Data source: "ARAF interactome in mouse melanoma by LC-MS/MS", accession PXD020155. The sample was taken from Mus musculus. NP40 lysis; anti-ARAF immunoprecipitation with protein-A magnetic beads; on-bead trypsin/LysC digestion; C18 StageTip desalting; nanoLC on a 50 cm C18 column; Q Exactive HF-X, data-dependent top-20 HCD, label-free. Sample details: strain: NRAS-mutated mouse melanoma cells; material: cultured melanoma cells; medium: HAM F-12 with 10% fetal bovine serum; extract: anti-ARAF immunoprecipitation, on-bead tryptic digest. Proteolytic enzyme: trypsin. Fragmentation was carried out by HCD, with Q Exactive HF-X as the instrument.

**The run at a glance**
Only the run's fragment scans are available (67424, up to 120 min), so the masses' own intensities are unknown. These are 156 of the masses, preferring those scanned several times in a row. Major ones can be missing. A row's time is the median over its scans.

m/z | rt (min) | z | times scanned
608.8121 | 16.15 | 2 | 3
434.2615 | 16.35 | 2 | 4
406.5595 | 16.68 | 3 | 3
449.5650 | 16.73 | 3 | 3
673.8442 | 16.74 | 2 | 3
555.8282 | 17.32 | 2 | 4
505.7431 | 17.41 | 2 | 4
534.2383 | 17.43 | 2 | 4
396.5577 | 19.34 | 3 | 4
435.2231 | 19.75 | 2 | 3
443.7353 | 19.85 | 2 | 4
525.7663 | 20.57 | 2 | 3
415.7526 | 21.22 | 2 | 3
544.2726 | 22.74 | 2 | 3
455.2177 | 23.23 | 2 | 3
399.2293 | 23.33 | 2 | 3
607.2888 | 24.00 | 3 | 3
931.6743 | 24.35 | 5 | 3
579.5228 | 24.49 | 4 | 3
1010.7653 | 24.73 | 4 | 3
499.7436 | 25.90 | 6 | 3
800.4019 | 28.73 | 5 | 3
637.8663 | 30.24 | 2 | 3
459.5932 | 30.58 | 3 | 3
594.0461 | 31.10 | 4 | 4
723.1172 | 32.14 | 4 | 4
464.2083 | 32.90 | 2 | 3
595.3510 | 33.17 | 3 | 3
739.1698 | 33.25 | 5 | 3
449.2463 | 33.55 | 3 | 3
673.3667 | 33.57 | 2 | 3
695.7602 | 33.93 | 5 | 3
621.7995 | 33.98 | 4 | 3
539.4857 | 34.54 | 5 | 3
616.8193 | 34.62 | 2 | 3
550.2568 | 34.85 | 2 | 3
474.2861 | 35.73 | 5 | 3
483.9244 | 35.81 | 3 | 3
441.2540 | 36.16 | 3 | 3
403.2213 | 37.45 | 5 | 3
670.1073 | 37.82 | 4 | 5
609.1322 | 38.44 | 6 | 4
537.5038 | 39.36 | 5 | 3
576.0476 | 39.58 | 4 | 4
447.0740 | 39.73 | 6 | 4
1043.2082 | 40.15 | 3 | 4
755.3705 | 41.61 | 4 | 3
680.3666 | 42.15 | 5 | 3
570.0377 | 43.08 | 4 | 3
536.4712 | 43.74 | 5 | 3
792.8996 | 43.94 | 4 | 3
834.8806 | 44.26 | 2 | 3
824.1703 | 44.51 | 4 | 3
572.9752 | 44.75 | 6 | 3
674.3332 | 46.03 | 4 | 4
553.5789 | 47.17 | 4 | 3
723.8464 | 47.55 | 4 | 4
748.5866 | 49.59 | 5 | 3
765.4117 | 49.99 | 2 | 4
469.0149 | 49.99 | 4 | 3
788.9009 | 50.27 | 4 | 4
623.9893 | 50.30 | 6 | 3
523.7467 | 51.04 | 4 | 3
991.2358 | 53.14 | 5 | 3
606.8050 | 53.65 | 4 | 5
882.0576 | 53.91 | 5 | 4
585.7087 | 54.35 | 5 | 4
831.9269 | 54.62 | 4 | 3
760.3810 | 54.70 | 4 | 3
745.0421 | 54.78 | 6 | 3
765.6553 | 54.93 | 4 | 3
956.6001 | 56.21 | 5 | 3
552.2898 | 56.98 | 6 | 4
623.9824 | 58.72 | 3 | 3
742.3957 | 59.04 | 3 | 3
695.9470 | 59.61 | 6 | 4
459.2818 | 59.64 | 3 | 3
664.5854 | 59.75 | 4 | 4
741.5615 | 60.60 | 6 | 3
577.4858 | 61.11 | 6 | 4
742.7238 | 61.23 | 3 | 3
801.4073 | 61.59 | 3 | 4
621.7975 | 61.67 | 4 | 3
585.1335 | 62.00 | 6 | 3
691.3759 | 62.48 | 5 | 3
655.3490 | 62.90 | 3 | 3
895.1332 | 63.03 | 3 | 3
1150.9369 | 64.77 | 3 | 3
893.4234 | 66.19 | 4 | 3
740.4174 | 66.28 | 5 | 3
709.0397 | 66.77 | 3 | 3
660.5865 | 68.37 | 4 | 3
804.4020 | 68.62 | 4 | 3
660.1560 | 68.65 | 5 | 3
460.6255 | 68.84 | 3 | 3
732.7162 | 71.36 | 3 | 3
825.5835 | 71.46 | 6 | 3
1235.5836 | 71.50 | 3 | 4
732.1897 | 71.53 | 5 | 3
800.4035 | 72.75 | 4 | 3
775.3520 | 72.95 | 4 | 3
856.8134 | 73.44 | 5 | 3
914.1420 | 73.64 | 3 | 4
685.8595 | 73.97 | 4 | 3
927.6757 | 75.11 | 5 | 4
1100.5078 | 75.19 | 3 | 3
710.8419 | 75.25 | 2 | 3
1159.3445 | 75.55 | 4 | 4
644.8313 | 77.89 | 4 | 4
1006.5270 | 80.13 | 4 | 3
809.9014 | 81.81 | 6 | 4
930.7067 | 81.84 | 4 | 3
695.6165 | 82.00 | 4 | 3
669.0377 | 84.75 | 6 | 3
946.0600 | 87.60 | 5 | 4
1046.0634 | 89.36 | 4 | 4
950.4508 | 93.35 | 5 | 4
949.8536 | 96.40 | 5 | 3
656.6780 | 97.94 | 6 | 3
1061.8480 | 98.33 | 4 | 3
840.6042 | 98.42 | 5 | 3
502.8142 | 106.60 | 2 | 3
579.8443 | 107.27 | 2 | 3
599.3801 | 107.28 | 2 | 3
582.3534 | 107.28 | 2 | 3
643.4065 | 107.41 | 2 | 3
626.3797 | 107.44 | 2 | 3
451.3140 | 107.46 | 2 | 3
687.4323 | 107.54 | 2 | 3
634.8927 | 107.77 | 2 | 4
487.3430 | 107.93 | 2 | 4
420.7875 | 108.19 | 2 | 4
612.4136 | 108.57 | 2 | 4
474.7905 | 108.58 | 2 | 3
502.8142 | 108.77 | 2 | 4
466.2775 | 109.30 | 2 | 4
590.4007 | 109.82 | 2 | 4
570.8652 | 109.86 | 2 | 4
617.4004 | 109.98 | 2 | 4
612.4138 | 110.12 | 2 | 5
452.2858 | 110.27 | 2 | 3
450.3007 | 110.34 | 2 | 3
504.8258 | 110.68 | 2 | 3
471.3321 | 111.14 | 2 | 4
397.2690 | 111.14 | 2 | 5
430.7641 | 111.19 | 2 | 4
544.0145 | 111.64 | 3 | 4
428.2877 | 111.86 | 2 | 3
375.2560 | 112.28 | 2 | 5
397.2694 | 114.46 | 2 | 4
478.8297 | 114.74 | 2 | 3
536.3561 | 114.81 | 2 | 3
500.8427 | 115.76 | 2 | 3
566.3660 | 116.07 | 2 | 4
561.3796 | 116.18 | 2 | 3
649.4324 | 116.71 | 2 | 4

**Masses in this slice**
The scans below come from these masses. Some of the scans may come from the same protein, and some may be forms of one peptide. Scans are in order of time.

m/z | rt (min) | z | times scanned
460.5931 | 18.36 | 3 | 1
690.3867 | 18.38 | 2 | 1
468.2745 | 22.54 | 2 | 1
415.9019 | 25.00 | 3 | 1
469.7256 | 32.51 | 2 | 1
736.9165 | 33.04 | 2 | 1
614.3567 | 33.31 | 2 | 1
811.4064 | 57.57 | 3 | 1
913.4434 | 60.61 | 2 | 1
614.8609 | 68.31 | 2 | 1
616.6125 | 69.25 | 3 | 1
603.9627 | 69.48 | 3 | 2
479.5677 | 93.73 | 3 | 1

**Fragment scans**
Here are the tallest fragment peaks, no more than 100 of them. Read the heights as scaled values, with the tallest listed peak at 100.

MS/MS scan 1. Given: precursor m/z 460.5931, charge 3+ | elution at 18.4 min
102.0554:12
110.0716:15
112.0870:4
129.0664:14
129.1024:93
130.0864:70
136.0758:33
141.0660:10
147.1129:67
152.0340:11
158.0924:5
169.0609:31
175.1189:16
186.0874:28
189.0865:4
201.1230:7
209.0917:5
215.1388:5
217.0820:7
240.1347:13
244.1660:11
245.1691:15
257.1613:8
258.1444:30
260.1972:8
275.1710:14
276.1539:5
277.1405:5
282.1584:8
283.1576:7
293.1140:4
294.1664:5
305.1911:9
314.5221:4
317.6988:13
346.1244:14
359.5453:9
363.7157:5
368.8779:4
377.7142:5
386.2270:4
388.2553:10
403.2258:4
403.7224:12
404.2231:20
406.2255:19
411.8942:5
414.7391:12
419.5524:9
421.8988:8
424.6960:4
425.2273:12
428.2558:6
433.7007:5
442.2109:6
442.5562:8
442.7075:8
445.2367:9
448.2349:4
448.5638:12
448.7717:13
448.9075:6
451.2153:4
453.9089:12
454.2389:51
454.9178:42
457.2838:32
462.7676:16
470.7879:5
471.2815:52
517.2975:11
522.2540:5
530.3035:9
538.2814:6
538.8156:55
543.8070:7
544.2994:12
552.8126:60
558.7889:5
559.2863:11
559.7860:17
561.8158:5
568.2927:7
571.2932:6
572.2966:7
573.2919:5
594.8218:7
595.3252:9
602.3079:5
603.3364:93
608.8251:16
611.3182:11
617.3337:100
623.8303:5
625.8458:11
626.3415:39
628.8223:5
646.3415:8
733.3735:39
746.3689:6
Fragment assignments: 147.1129 is y1, 276.1539 is y2, 543.8070 is y9++, 294.1664 is b2, 317.6988 is b5++, 386.2270 is b6++, 414.7391 is b7++, 471.2815 is b8++, 552.8126 is b9++, 617.3337 is b10++, 129.1024 is y1-H2O, 130.0864 is y1-NH3, 258.1444 is y2-H2O, 277.1405 is b2-NH3, 377.7142 is b6-NH3++, 406.2255 is b7-NH3++, 462.7676 is b8-NH3++, 544.2994 is b9-NH3++, 608.8251 is b10-NH3++, 454.9178 is prec-NH3+++, 102.0554 is E immonium, 110.0716 is H immonium, 112.0870 is R-NH3 immonium, 136.0758 is Y immonium
Peptide: HRLARHGLYEK [99%]
Probable second peptide in the scan: GQSEEIQK, 2+, precursor 459.73. Ions: 186.0874 is b2, 275.1710 is y2, 388.2553 is y3, 517.2975 is y4, 646.3415 is y5, 733.3735 is y6

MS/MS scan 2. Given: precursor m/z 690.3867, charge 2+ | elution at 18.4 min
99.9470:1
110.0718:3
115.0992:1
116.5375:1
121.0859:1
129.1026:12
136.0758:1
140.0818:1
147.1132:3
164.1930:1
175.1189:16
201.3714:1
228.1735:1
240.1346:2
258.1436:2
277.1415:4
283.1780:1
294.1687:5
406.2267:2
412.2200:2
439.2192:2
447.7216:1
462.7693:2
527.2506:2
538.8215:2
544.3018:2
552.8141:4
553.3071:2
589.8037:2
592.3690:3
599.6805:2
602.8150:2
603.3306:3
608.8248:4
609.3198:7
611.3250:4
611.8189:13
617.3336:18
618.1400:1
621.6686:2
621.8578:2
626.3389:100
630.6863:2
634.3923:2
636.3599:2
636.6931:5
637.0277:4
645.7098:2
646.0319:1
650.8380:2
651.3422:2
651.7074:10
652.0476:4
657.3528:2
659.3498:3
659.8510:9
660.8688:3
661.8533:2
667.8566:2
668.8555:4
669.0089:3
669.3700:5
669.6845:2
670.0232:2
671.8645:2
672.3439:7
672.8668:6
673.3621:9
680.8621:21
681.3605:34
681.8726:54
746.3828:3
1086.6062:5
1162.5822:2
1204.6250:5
Same neutral mass as scan 1, at another charge and at about the same time. Recurring here: that scan's b2, b9++, b10++ and y1.
Fragment assignments: 147.1132 is y1, 439.2192 is y3, 609.3198 is y5, 746.3828 is y6, 1086.6062 is y9, 621.8578 is y10++, 294.1687 is b2, 634.3923 is b5, 552.8141 is b9++, 617.3336 is b10++, 129.1026 is y1-H2O, 258.1436 is y2-H2O, 277.1415 is b2-NH3, 406.2267 is b7-NH3++, 462.7693 is b8-NH3++, 544.3018 is b9-NH3++, 608.8248 is b10-NH3++, 681.8726 is prec-NH3++, 110.0718 is H immonium, 136.0758 is Y immonium
Peptide: HRLARHGLYEK [99%]

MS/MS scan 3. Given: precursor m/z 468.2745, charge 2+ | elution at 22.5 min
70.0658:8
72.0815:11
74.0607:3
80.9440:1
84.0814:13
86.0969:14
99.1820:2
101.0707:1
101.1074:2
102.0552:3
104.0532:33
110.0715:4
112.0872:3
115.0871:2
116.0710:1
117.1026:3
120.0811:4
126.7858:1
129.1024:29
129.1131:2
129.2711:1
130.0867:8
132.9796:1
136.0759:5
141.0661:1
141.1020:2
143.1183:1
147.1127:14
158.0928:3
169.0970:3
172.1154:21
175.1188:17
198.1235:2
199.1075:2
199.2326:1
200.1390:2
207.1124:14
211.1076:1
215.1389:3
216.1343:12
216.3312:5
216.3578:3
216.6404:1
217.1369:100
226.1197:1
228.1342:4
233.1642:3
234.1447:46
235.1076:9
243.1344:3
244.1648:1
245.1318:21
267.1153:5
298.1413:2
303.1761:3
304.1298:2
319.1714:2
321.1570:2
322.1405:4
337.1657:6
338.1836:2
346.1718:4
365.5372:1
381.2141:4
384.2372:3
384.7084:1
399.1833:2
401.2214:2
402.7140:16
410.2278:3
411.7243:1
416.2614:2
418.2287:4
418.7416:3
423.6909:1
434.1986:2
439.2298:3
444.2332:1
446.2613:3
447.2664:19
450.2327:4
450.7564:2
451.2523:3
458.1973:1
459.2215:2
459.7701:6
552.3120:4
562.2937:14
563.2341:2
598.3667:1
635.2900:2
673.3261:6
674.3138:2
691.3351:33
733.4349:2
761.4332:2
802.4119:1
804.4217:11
Fragment assignments: 175.1188 is y1, 338.1836 is y2, 439.2298 is y3, 552.3120 is y4, 418.7416 is y6++, 228.1342 is b2, 384.2372 is b3, 598.3667 is b5, 761.4332 is b6, 381.2141 is b6++, 158.0928 is y1-NH3, 321.1570 is y2-NH3, 410.2278 is y6-NH3++, 211.1076 is b2-NH3, 200.1390 is a2, 733.4349 is a6, 459.7701 is prec-NH3++, 72.0815 is V immonium, 74.0607 is T immonium, 86.0969 is L/I immonium, 101.0707 is Q immonium, 112.0872 is R-NH3 immonium, 129.1131 is R immonium, 136.0759 is Y immonium
Peptide: VQRLTYR [90%]

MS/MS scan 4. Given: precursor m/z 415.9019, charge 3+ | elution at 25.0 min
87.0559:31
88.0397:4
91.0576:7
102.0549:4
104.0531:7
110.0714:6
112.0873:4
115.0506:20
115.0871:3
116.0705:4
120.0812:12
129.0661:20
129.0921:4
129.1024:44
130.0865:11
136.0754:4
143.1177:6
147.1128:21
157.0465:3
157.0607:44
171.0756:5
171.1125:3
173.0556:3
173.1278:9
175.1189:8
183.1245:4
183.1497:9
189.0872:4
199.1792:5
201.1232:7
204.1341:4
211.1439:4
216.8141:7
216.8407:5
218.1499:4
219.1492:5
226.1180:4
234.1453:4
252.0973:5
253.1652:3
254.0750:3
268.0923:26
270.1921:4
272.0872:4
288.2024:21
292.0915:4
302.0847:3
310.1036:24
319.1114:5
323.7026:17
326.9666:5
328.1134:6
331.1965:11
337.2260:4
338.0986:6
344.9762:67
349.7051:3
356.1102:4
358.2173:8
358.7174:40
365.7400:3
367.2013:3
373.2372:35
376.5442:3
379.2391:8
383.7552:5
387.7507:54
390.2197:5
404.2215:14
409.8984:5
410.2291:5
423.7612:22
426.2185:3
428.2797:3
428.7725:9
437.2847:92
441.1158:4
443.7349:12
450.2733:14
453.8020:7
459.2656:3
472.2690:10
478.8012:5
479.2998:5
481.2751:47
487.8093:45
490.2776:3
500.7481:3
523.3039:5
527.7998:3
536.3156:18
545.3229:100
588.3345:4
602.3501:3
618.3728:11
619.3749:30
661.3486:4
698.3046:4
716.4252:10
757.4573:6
Fragment assignments: 147.1128 is y1, 337.2260 is y5++, 387.7507 is y6++, 437.2847 is y7++, 487.8093 is y8++, 545.3229 is y9++, 157.0607 is b1, 272.0872 is b2, 129.1024 is y1-H2O, 130.0865 is y1-NH3, 379.2391 is y6-NH3++, 428.2797 is y7-H2O++, 428.7725 is y7-NH3++, 478.8012 is y8-H2O++, 479.2998 is y8-NH3++, 536.3156 is y9-H2O++, 254.0750 is b2-H2O, 356.1102 is b3-NH3, 129.0661 is a1, 409.8984 is prec-H2O+++, 410.2291 is prec-NH3+++, 87.0559 is N immonium, 88.0397 is D immonium, 112.0873 is R-NH3 immonium
Peptide: [Acetyl]-NDTVTIRTRK [75%]; else [Acetyl]-NDTVTLRTRK [20%]

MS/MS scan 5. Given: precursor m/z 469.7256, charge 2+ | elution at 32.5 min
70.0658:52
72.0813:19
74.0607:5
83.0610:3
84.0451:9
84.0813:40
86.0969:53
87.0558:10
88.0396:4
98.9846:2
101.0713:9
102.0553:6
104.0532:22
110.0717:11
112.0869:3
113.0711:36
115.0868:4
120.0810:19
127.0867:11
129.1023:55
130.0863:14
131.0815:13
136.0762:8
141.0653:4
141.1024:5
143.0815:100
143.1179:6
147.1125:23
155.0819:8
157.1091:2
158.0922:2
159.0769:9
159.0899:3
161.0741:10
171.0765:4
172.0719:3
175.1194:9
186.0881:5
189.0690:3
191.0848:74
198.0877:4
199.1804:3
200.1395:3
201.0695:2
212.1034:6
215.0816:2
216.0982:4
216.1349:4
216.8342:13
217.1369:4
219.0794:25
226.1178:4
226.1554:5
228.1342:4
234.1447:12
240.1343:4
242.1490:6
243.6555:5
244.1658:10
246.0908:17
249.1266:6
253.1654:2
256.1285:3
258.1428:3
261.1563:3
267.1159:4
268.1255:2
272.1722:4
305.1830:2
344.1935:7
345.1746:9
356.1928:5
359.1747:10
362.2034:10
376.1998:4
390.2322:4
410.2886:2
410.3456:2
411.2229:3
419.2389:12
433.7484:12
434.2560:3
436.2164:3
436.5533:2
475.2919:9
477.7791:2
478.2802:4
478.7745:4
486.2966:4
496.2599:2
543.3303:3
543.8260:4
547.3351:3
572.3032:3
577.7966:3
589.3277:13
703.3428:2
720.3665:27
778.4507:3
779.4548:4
Fragment assignments: 147.1125 is y1, 234.1447 is y2, 362.2034 is y3, 475.2919 is y4, 589.3277 is y5, 720.3665 is y6, 219.0794 is b2, 129.1023 is y1-H2O, 130.0863 is y1-NH3, 216.1349 is y2-H2O, 344.1935 is y3-H2O, 345.1746 is y3-NH3, 572.3032 is y5-NH3, 703.3428 is y6-NH3, 201.0695 is b2-H2O, 191.0848 is a2, 356.1928 is NLQ internal, 359.1747 is MNL internal, 84.0451 is Q-NH3 immonium, 84.0813 is K-NH3 immonium, 86.0969 is L/I immonium, 87.0558 is N immonium, 101.0713 is Q immonium, 104.0532 is M immonium
Peptide: SMMNLQSK [99%]

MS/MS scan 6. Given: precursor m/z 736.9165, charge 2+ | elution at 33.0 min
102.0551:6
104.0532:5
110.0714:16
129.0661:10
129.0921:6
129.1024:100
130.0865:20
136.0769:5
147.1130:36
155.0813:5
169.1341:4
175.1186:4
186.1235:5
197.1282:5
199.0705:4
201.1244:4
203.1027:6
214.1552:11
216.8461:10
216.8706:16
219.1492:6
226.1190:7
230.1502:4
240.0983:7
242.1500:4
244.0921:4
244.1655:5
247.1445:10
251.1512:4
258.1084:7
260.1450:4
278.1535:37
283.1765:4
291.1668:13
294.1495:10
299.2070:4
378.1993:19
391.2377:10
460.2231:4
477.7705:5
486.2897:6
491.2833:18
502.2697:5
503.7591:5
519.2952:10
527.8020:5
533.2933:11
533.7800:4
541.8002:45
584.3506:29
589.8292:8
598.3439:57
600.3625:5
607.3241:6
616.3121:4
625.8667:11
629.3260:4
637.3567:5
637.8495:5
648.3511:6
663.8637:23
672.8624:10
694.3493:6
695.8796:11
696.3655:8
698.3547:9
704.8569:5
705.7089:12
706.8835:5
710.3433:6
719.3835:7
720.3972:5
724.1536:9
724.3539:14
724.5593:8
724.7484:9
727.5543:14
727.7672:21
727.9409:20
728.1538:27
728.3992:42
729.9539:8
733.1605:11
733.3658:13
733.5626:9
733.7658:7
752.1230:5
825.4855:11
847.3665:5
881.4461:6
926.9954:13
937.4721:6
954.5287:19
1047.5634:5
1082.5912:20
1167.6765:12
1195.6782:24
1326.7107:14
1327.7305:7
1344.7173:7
Fragment assignments: 147.1130 is y1, 278.1535 is y2, 391.2377 is y3, 519.2952 is y4, 637.3567 is y10++, 1344.7173 is y11, 672.8624 is y11++, 299.2070 is b3, 825.4855 is b7, 954.5287 is b8, 477.7705 is b8++, 1082.5912 is b9, 541.8002 is b9++, 1195.6782 is b10, 598.3439 is b10++, 1326.7107 is b11, 663.8637 is b11++, 129.1024 is y1-H2O, 130.0865 is y1-NH3, 502.2697 is y4-NH3, 533.2933 is b9-NH3++, 589.8292 is b10-NH3++, 1167.6765 is a10, 728.3992 is prec-NH3++, 102.0551 is E immonium, 104.0532 is M immonium
Peptide: KAVQRLEEQLMK [99%]

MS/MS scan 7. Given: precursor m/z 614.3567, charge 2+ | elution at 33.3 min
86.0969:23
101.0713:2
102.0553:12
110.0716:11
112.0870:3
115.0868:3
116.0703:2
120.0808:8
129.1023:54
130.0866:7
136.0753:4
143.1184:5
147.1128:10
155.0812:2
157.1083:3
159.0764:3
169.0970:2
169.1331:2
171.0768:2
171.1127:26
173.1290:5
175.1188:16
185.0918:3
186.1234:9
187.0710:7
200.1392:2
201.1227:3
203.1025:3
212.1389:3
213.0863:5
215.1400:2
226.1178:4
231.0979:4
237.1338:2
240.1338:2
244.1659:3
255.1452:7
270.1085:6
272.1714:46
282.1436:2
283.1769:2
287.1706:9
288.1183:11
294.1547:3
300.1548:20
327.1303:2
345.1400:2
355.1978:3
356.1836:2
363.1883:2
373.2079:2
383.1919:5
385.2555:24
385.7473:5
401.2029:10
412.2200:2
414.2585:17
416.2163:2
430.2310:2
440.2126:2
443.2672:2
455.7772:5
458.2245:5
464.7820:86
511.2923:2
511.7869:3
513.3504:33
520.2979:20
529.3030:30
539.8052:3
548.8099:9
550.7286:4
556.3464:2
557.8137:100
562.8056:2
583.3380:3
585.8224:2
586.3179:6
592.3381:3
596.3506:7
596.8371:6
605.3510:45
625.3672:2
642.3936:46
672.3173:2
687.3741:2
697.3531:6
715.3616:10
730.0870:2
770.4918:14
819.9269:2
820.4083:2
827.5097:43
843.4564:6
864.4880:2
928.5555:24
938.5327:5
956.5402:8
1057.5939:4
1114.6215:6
Fragment assignments: 175.1188 is y1, 272.1714 is y2, 385.2555 is y3, 513.3504 is y4, 827.5097 is y7, 414.2585 is y7++, 159.0764 is b2, 288.1183 is b3, 401.2029 is b4, 715.3616 is b7, 843.4564 is b8, 956.5402 is b9, 157.1083 is y1-H2O, 255.1452 is y2-NH3, 270.1085 is b3-H2O, 383.1919 is b4-H2O, 697.3531 is b7-H2O, 938.5327 is b9-H2O, 373.2079 is a4, 605.3510 is prec-H2O++, 86.0969 is L/I immonium, 102.0553 is E immonium, 112.0870 is R-NH3 immonium
Peptide: SAELLNSKLPR [99%]

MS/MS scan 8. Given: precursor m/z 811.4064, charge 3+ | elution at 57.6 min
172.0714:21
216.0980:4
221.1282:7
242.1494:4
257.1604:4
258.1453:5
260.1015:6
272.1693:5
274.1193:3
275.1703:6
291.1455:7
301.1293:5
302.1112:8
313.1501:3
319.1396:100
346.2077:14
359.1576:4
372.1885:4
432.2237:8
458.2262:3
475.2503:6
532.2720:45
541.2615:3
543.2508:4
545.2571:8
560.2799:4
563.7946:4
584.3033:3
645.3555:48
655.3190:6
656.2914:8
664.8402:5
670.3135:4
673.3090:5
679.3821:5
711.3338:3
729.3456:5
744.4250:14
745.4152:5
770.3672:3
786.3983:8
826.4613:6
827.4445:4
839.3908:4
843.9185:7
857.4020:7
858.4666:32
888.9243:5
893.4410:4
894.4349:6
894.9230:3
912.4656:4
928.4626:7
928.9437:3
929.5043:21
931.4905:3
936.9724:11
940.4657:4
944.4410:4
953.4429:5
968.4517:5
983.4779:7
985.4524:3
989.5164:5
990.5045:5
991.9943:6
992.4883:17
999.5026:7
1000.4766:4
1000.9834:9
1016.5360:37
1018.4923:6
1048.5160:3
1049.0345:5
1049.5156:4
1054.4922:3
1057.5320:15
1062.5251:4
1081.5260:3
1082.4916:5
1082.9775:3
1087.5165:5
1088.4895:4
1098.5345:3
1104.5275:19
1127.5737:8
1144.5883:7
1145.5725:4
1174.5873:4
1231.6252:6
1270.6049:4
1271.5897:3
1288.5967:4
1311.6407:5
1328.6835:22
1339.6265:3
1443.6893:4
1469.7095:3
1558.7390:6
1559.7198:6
Fragment assignments: 275.1703 is y2, 346.2077 is y3, 475.2503 is y4, 532.2720 is y5, 645.3555 is y6, 744.4250 is y7, 858.4666 is y8, 929.5043 is y9, 1016.5360 is y10, 1144.5883 is y11, 1231.6252 is y12, 1328.6835 is y13, 664.8402 is y13++, 1443.6893 is y14, 1558.7390 is y15, 843.9185 is y16++, 893.4410 is y17++, 936.9724 is y18++, 1000.9834 is y19++, 1057.5320 is y20++, 172.0714 is b2, 319.1396 is b3, 432.2237 is b4, 560.2799 is b5, 989.5164 is b9, 1104.5275 is b10, 1288.5967 is b12, 894.4349 is b17++, 257.1604 is y2-H2O, 258.1453 is y2-NH3, 458.2262 is y4-NH3, 912.4656 is y9-NH3, 999.5026 is y10-NH3, 1127.5737 is y11-NH3, 563.7946 is y11-H2O++, 1311.6407 is y13-NH3, 928.4626 is y18-NH3++, 991.9943 is y19-H2O++, 992.4883 is y19-NH3++, 1049.0345 is y20-NH3++, 301.1293 is b3-H2O, 302.1112 is b3-NH3, 543.2508 is b5-NH3, 729.3456 is b7-NH3, 1087.5165 is b10-NH3, 1270.6049 is b12-H2O, 1271.5897 is b12-NH3, 291.1455 is a3, 216.0980 is QS internal, 242.1494 is IQ internal, 313.1501 is PSQ internal, 359.1576 is KDD internal, 372.1885 is SANV internal
Peptide: NGFIQSVKDDPSQSANVLGEAQK [75%]

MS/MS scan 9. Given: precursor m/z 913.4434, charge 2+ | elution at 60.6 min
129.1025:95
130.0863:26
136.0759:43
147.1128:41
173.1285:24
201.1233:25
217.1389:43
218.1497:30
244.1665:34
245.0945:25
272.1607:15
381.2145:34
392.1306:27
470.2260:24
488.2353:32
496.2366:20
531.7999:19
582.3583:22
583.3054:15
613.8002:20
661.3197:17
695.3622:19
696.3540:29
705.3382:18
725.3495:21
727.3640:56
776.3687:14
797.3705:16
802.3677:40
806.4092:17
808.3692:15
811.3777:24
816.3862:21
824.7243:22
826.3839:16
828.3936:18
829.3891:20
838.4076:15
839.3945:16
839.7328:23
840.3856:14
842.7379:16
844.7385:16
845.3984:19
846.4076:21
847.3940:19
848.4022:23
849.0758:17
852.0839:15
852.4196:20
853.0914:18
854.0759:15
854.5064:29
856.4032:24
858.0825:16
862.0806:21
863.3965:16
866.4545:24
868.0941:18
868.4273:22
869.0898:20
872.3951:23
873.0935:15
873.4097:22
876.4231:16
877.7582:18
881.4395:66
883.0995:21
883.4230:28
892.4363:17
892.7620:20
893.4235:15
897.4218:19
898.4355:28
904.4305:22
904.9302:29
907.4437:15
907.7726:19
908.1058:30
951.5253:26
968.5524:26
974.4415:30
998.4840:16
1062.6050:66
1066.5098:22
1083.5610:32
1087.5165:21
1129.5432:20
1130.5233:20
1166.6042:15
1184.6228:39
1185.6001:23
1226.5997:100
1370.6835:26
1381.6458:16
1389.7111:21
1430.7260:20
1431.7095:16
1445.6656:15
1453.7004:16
Fragment assignments: 147.1128 is y1, 218.1497 is y2, 381.2145 is y3, 496.2366 is y4, 696.3540 is y6, 811.3777 is y7, 974.4415 is y8, 1087.5165 is y9, 852.4196 is b8, 1130.5233 is b10, 1445.6656 is b13, 840.3856 is b15++, 129.1025 is y1-H2O, 130.0863 is y1-NH3, 201.1233 is y2-NH3, 998.4840 is b9-NH3, 881.4395 is prec-CH4SO++, 904.4305 is prec-H2O++, 904.9302 is prec-NH3++, 136.0759 is Y immonium
Peptide: KTTGFGM[Oxidation]IYDSLDYAK [90%]

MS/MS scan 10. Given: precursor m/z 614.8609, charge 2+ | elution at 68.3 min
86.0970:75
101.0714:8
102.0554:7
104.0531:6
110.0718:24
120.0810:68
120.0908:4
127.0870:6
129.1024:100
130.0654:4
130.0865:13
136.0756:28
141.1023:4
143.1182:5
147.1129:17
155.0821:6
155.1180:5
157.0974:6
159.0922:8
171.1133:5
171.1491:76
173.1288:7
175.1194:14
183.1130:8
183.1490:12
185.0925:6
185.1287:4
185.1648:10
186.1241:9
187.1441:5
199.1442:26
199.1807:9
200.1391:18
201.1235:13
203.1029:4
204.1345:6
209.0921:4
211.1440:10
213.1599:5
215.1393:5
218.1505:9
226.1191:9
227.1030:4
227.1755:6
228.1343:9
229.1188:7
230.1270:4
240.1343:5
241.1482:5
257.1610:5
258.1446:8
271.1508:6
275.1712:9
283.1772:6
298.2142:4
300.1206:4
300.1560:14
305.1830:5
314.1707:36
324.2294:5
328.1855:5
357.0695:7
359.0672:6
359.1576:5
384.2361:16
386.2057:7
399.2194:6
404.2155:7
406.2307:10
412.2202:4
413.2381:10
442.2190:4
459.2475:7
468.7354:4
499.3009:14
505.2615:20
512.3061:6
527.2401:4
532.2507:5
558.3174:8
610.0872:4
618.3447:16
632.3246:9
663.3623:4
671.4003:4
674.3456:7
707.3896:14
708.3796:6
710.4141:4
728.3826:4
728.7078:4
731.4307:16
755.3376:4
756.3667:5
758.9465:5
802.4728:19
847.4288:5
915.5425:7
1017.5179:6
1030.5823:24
Fragment assignments: 147.1129 is y1, 275.1712 is y2, 404.2155 is y3, 505.2615 is y4, 618.3447 is y5, 731.4307 is y6, 802.4728 is y7, 915.5425 is y8, 1030.5823 is y9, 199.1442 is b2, 314.1707 is b3, 129.1024 is y1-H2O, 130.0865 is y1-NH3, 257.1610 is y2-H2O, 258.1446 is y2-NH3, 386.2057 is y3-H2O, 171.1491 is a2, 298.2142 is LAL internal, 300.1560 is DLA internal, 328.1855 is VDL internal, 359.1576 is TEQ internal, 413.2381 is DLAL internal, 86.0970 is L/I immonium, 101.0714 is Q immonium, 102.0554 is E immonium
Peptide: VVDLALLTEQK [99%]

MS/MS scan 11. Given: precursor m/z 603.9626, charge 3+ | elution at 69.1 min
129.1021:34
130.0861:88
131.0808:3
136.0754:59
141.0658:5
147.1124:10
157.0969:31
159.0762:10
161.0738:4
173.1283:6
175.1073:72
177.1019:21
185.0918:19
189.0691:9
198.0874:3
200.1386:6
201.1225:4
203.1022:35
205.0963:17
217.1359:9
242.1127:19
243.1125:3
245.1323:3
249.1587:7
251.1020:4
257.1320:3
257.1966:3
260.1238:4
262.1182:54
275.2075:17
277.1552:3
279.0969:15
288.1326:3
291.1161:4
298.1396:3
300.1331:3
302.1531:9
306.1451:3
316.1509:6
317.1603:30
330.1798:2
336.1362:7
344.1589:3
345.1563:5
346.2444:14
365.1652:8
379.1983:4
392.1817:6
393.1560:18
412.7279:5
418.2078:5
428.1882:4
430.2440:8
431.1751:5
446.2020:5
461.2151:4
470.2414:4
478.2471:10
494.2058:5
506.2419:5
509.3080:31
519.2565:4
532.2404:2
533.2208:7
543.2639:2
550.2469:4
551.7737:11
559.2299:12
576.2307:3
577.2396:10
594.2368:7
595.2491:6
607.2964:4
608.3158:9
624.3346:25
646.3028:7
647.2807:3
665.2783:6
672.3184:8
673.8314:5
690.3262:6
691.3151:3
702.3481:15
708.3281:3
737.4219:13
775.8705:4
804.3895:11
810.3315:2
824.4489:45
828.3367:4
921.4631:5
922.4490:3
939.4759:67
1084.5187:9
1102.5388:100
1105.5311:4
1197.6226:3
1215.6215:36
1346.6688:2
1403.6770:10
Fragment assignments: 147.1124 is y1, 275.2075 is y2, 346.2444 is y3, 509.3080 is y4, 624.3346 is y5, 737.4219 is y6, 824.4489 is y7, 412.7279 is y7++, 939.4759 is y8, 470.2414 is y8++, 1102.5388 is y9, 551.7737 is y9++, 1215.6215 is y10, 608.3158 is y10++, 1346.6688 is y11, 673.8314 is y11++, 1403.6770 is y12, 702.3481 is y12++, 804.3895 is y14++, 203.1022 is b2, 260.1238 is b3, 595.2491 is b6, 129.1021 is y1-H2O, 130.0861 is y1-NH3, 257.1966 is y2-H2O, 921.4631 is y8-H2O, 922.4490 is y8-NH3, 1084.5187 is y9-H2O, 543.2639 is y9-NH3++, 1197.6226 is y10-H2O, 185.0918 is b2-H2O, 242.1127 is b3-H2O, 446.2020 is b5-H2O, 577.2396 is b6-H2O, 690.3262 is b7-H2O, 175.1073 is a2, 131.0808 is TG-CO internal, 141.0658 is TG-H2O internal, 159.0762 is TG internal, 161.0738 is GM-CO internal, 173.1283 is SL-CO internal, 177.1019 is GF-CO internal, 189.0691 is GM internal, 200.1386 is AK internal, 201.1225 is SL internal, 205.0963 is GF internal, 217.1359 is MI-CO internal, 245.1323 is MI internal, 249.1587 is IY-CO internal, 251.1020 is YD-CO internal, 262.1182 is GFG internal, 277.1552 is IY internal, 279.0969 is YD internal, 288.1326 is TGF-H2O internal, 298.1396 is DSL-H2O internal, 302.1531 is GMI internal, 306.1451 is TGF internal, 316.1509 is DSL internal, 336.1362 is FGM internal, 392.1817 is IYD internal, 393.1560 is GFGM internal, 431.1751 is DSLD internal, 136.0754 is Y immonium
Peptide: TTGFGMIYDSLDYAKK [99%]

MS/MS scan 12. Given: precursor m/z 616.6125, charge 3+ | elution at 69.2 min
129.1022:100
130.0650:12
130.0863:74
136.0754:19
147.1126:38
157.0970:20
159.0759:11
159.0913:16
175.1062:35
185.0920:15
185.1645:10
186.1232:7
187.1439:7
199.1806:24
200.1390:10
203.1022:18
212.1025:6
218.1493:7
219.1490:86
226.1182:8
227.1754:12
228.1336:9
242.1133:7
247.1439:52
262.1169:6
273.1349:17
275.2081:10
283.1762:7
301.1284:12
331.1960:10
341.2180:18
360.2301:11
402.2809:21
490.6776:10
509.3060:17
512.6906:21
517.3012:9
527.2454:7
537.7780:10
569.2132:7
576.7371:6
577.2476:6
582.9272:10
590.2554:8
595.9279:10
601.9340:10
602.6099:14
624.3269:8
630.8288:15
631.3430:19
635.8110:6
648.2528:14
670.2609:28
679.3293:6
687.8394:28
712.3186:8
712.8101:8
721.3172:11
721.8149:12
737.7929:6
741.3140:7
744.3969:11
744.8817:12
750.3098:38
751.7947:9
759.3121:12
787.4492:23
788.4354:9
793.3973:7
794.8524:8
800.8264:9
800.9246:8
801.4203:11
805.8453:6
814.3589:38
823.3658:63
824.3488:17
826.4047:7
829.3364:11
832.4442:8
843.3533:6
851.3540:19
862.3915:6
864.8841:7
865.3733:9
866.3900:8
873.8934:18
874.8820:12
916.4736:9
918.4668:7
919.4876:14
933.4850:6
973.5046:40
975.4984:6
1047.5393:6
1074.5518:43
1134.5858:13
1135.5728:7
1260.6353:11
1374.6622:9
Compared with scan 11, the neutral mass is about 37.95 Da heavier. The peaks in common include scan 11's b2, y1, y2, y4 and y5. Shifted by that mass, divided by the ion's charge: scan 11's y12++ to 721.3172, y14++ to 823.3658.
Fragment assignments: 147.1126 is y1, 275.2081 is y2, 509.3060 is y4, 624.3269 is y5, 721.3172 is y12++, 794.8524 is y13++, 823.3658 is y14++, 873.8934 is y15++, 582.9272 is y15+++, 203.1022 is b2, 851.3540 is b15++, 129.1022 is y1-H2O, 130.0863 is y1-NH3, 712.3186 is y12-H2O++, 712.8101 is y12-NH3++, 814.3589 is y14-H2O++, 864.8841 is y15-H2O++, 865.3733 is y15-NH3++, 185.0920 is b2-H2O, 242.1133 is b3-H2O, 577.2476 is b6-H2O, 175.1062 is a2, 262.1169 is GFG internal, 136.0754 is Y immonium, 721.8149 is y12++ 13C
Peptide: TTGFGMIYDSLDYAKK + a calcium ion in place of two protons (+37.947 Da) (site open) [90%]

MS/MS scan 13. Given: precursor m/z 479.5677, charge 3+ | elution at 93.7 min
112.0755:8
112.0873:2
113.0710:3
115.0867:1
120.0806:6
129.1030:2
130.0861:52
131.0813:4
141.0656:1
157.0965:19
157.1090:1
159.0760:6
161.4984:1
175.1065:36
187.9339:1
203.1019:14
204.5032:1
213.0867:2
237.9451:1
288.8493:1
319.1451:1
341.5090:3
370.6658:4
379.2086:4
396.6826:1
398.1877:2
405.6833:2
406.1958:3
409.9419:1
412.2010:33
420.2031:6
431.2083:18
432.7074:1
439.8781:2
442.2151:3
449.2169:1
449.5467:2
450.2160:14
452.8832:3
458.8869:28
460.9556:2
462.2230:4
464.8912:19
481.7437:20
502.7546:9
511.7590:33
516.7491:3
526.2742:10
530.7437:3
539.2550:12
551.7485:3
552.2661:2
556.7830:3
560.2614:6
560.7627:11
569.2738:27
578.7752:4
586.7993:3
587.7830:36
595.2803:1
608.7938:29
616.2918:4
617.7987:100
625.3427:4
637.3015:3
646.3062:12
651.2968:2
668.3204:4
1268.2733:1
Fragment assignments: none made
Peptide: none found

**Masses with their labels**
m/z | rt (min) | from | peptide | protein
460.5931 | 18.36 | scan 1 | HRLARHGLYEK | Rps24
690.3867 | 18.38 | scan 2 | HRLARHGLYEK | Rps24
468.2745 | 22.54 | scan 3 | VQRLTYR | Rpl34
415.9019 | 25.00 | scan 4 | [Acetyl]-NDTVTIRTRK (I or L uncertain) | Rps24
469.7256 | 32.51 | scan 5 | SMMNLQSK | Top1
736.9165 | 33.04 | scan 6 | KAVQRLEEQLMK | Top1
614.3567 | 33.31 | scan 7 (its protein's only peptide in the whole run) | SAELLNSKLPR | Baiap2l1 (rests on one peptide)
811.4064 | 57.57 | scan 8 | NGFIQSVKDDPSQSANVLGEAQK (uncertain) | -
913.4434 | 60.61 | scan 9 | KTTGFGM[Oxidation]IYDSLDYAK | Rps24
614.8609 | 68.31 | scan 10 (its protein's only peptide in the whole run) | VVDLALLTEQK | Fam193a (rests on one peptide)
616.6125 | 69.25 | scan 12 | TTGFGMIYDSLDYAKK, carrying a calcium ion in place of two protons (+37.947 Da) at an undetermined site | Rps24
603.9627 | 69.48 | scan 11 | TTGFGMIYDSLDYAKK | Rps24
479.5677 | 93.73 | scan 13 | not assigned | -

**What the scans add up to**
- Scans 1, 2, 4, 9, 11 and 12: 4 peptides of Small ribosomal subunit protein eS24 (Rps24, P62849). These scans cover residues 2-11, 68-84 and 89-99 of its 133 residues.
- Scans 5 and 6: 2 peptides of DNA topoisomerase 1 (Top1, Q04750). These scans cover residues 645-652 and 691-702 of its 767 residues.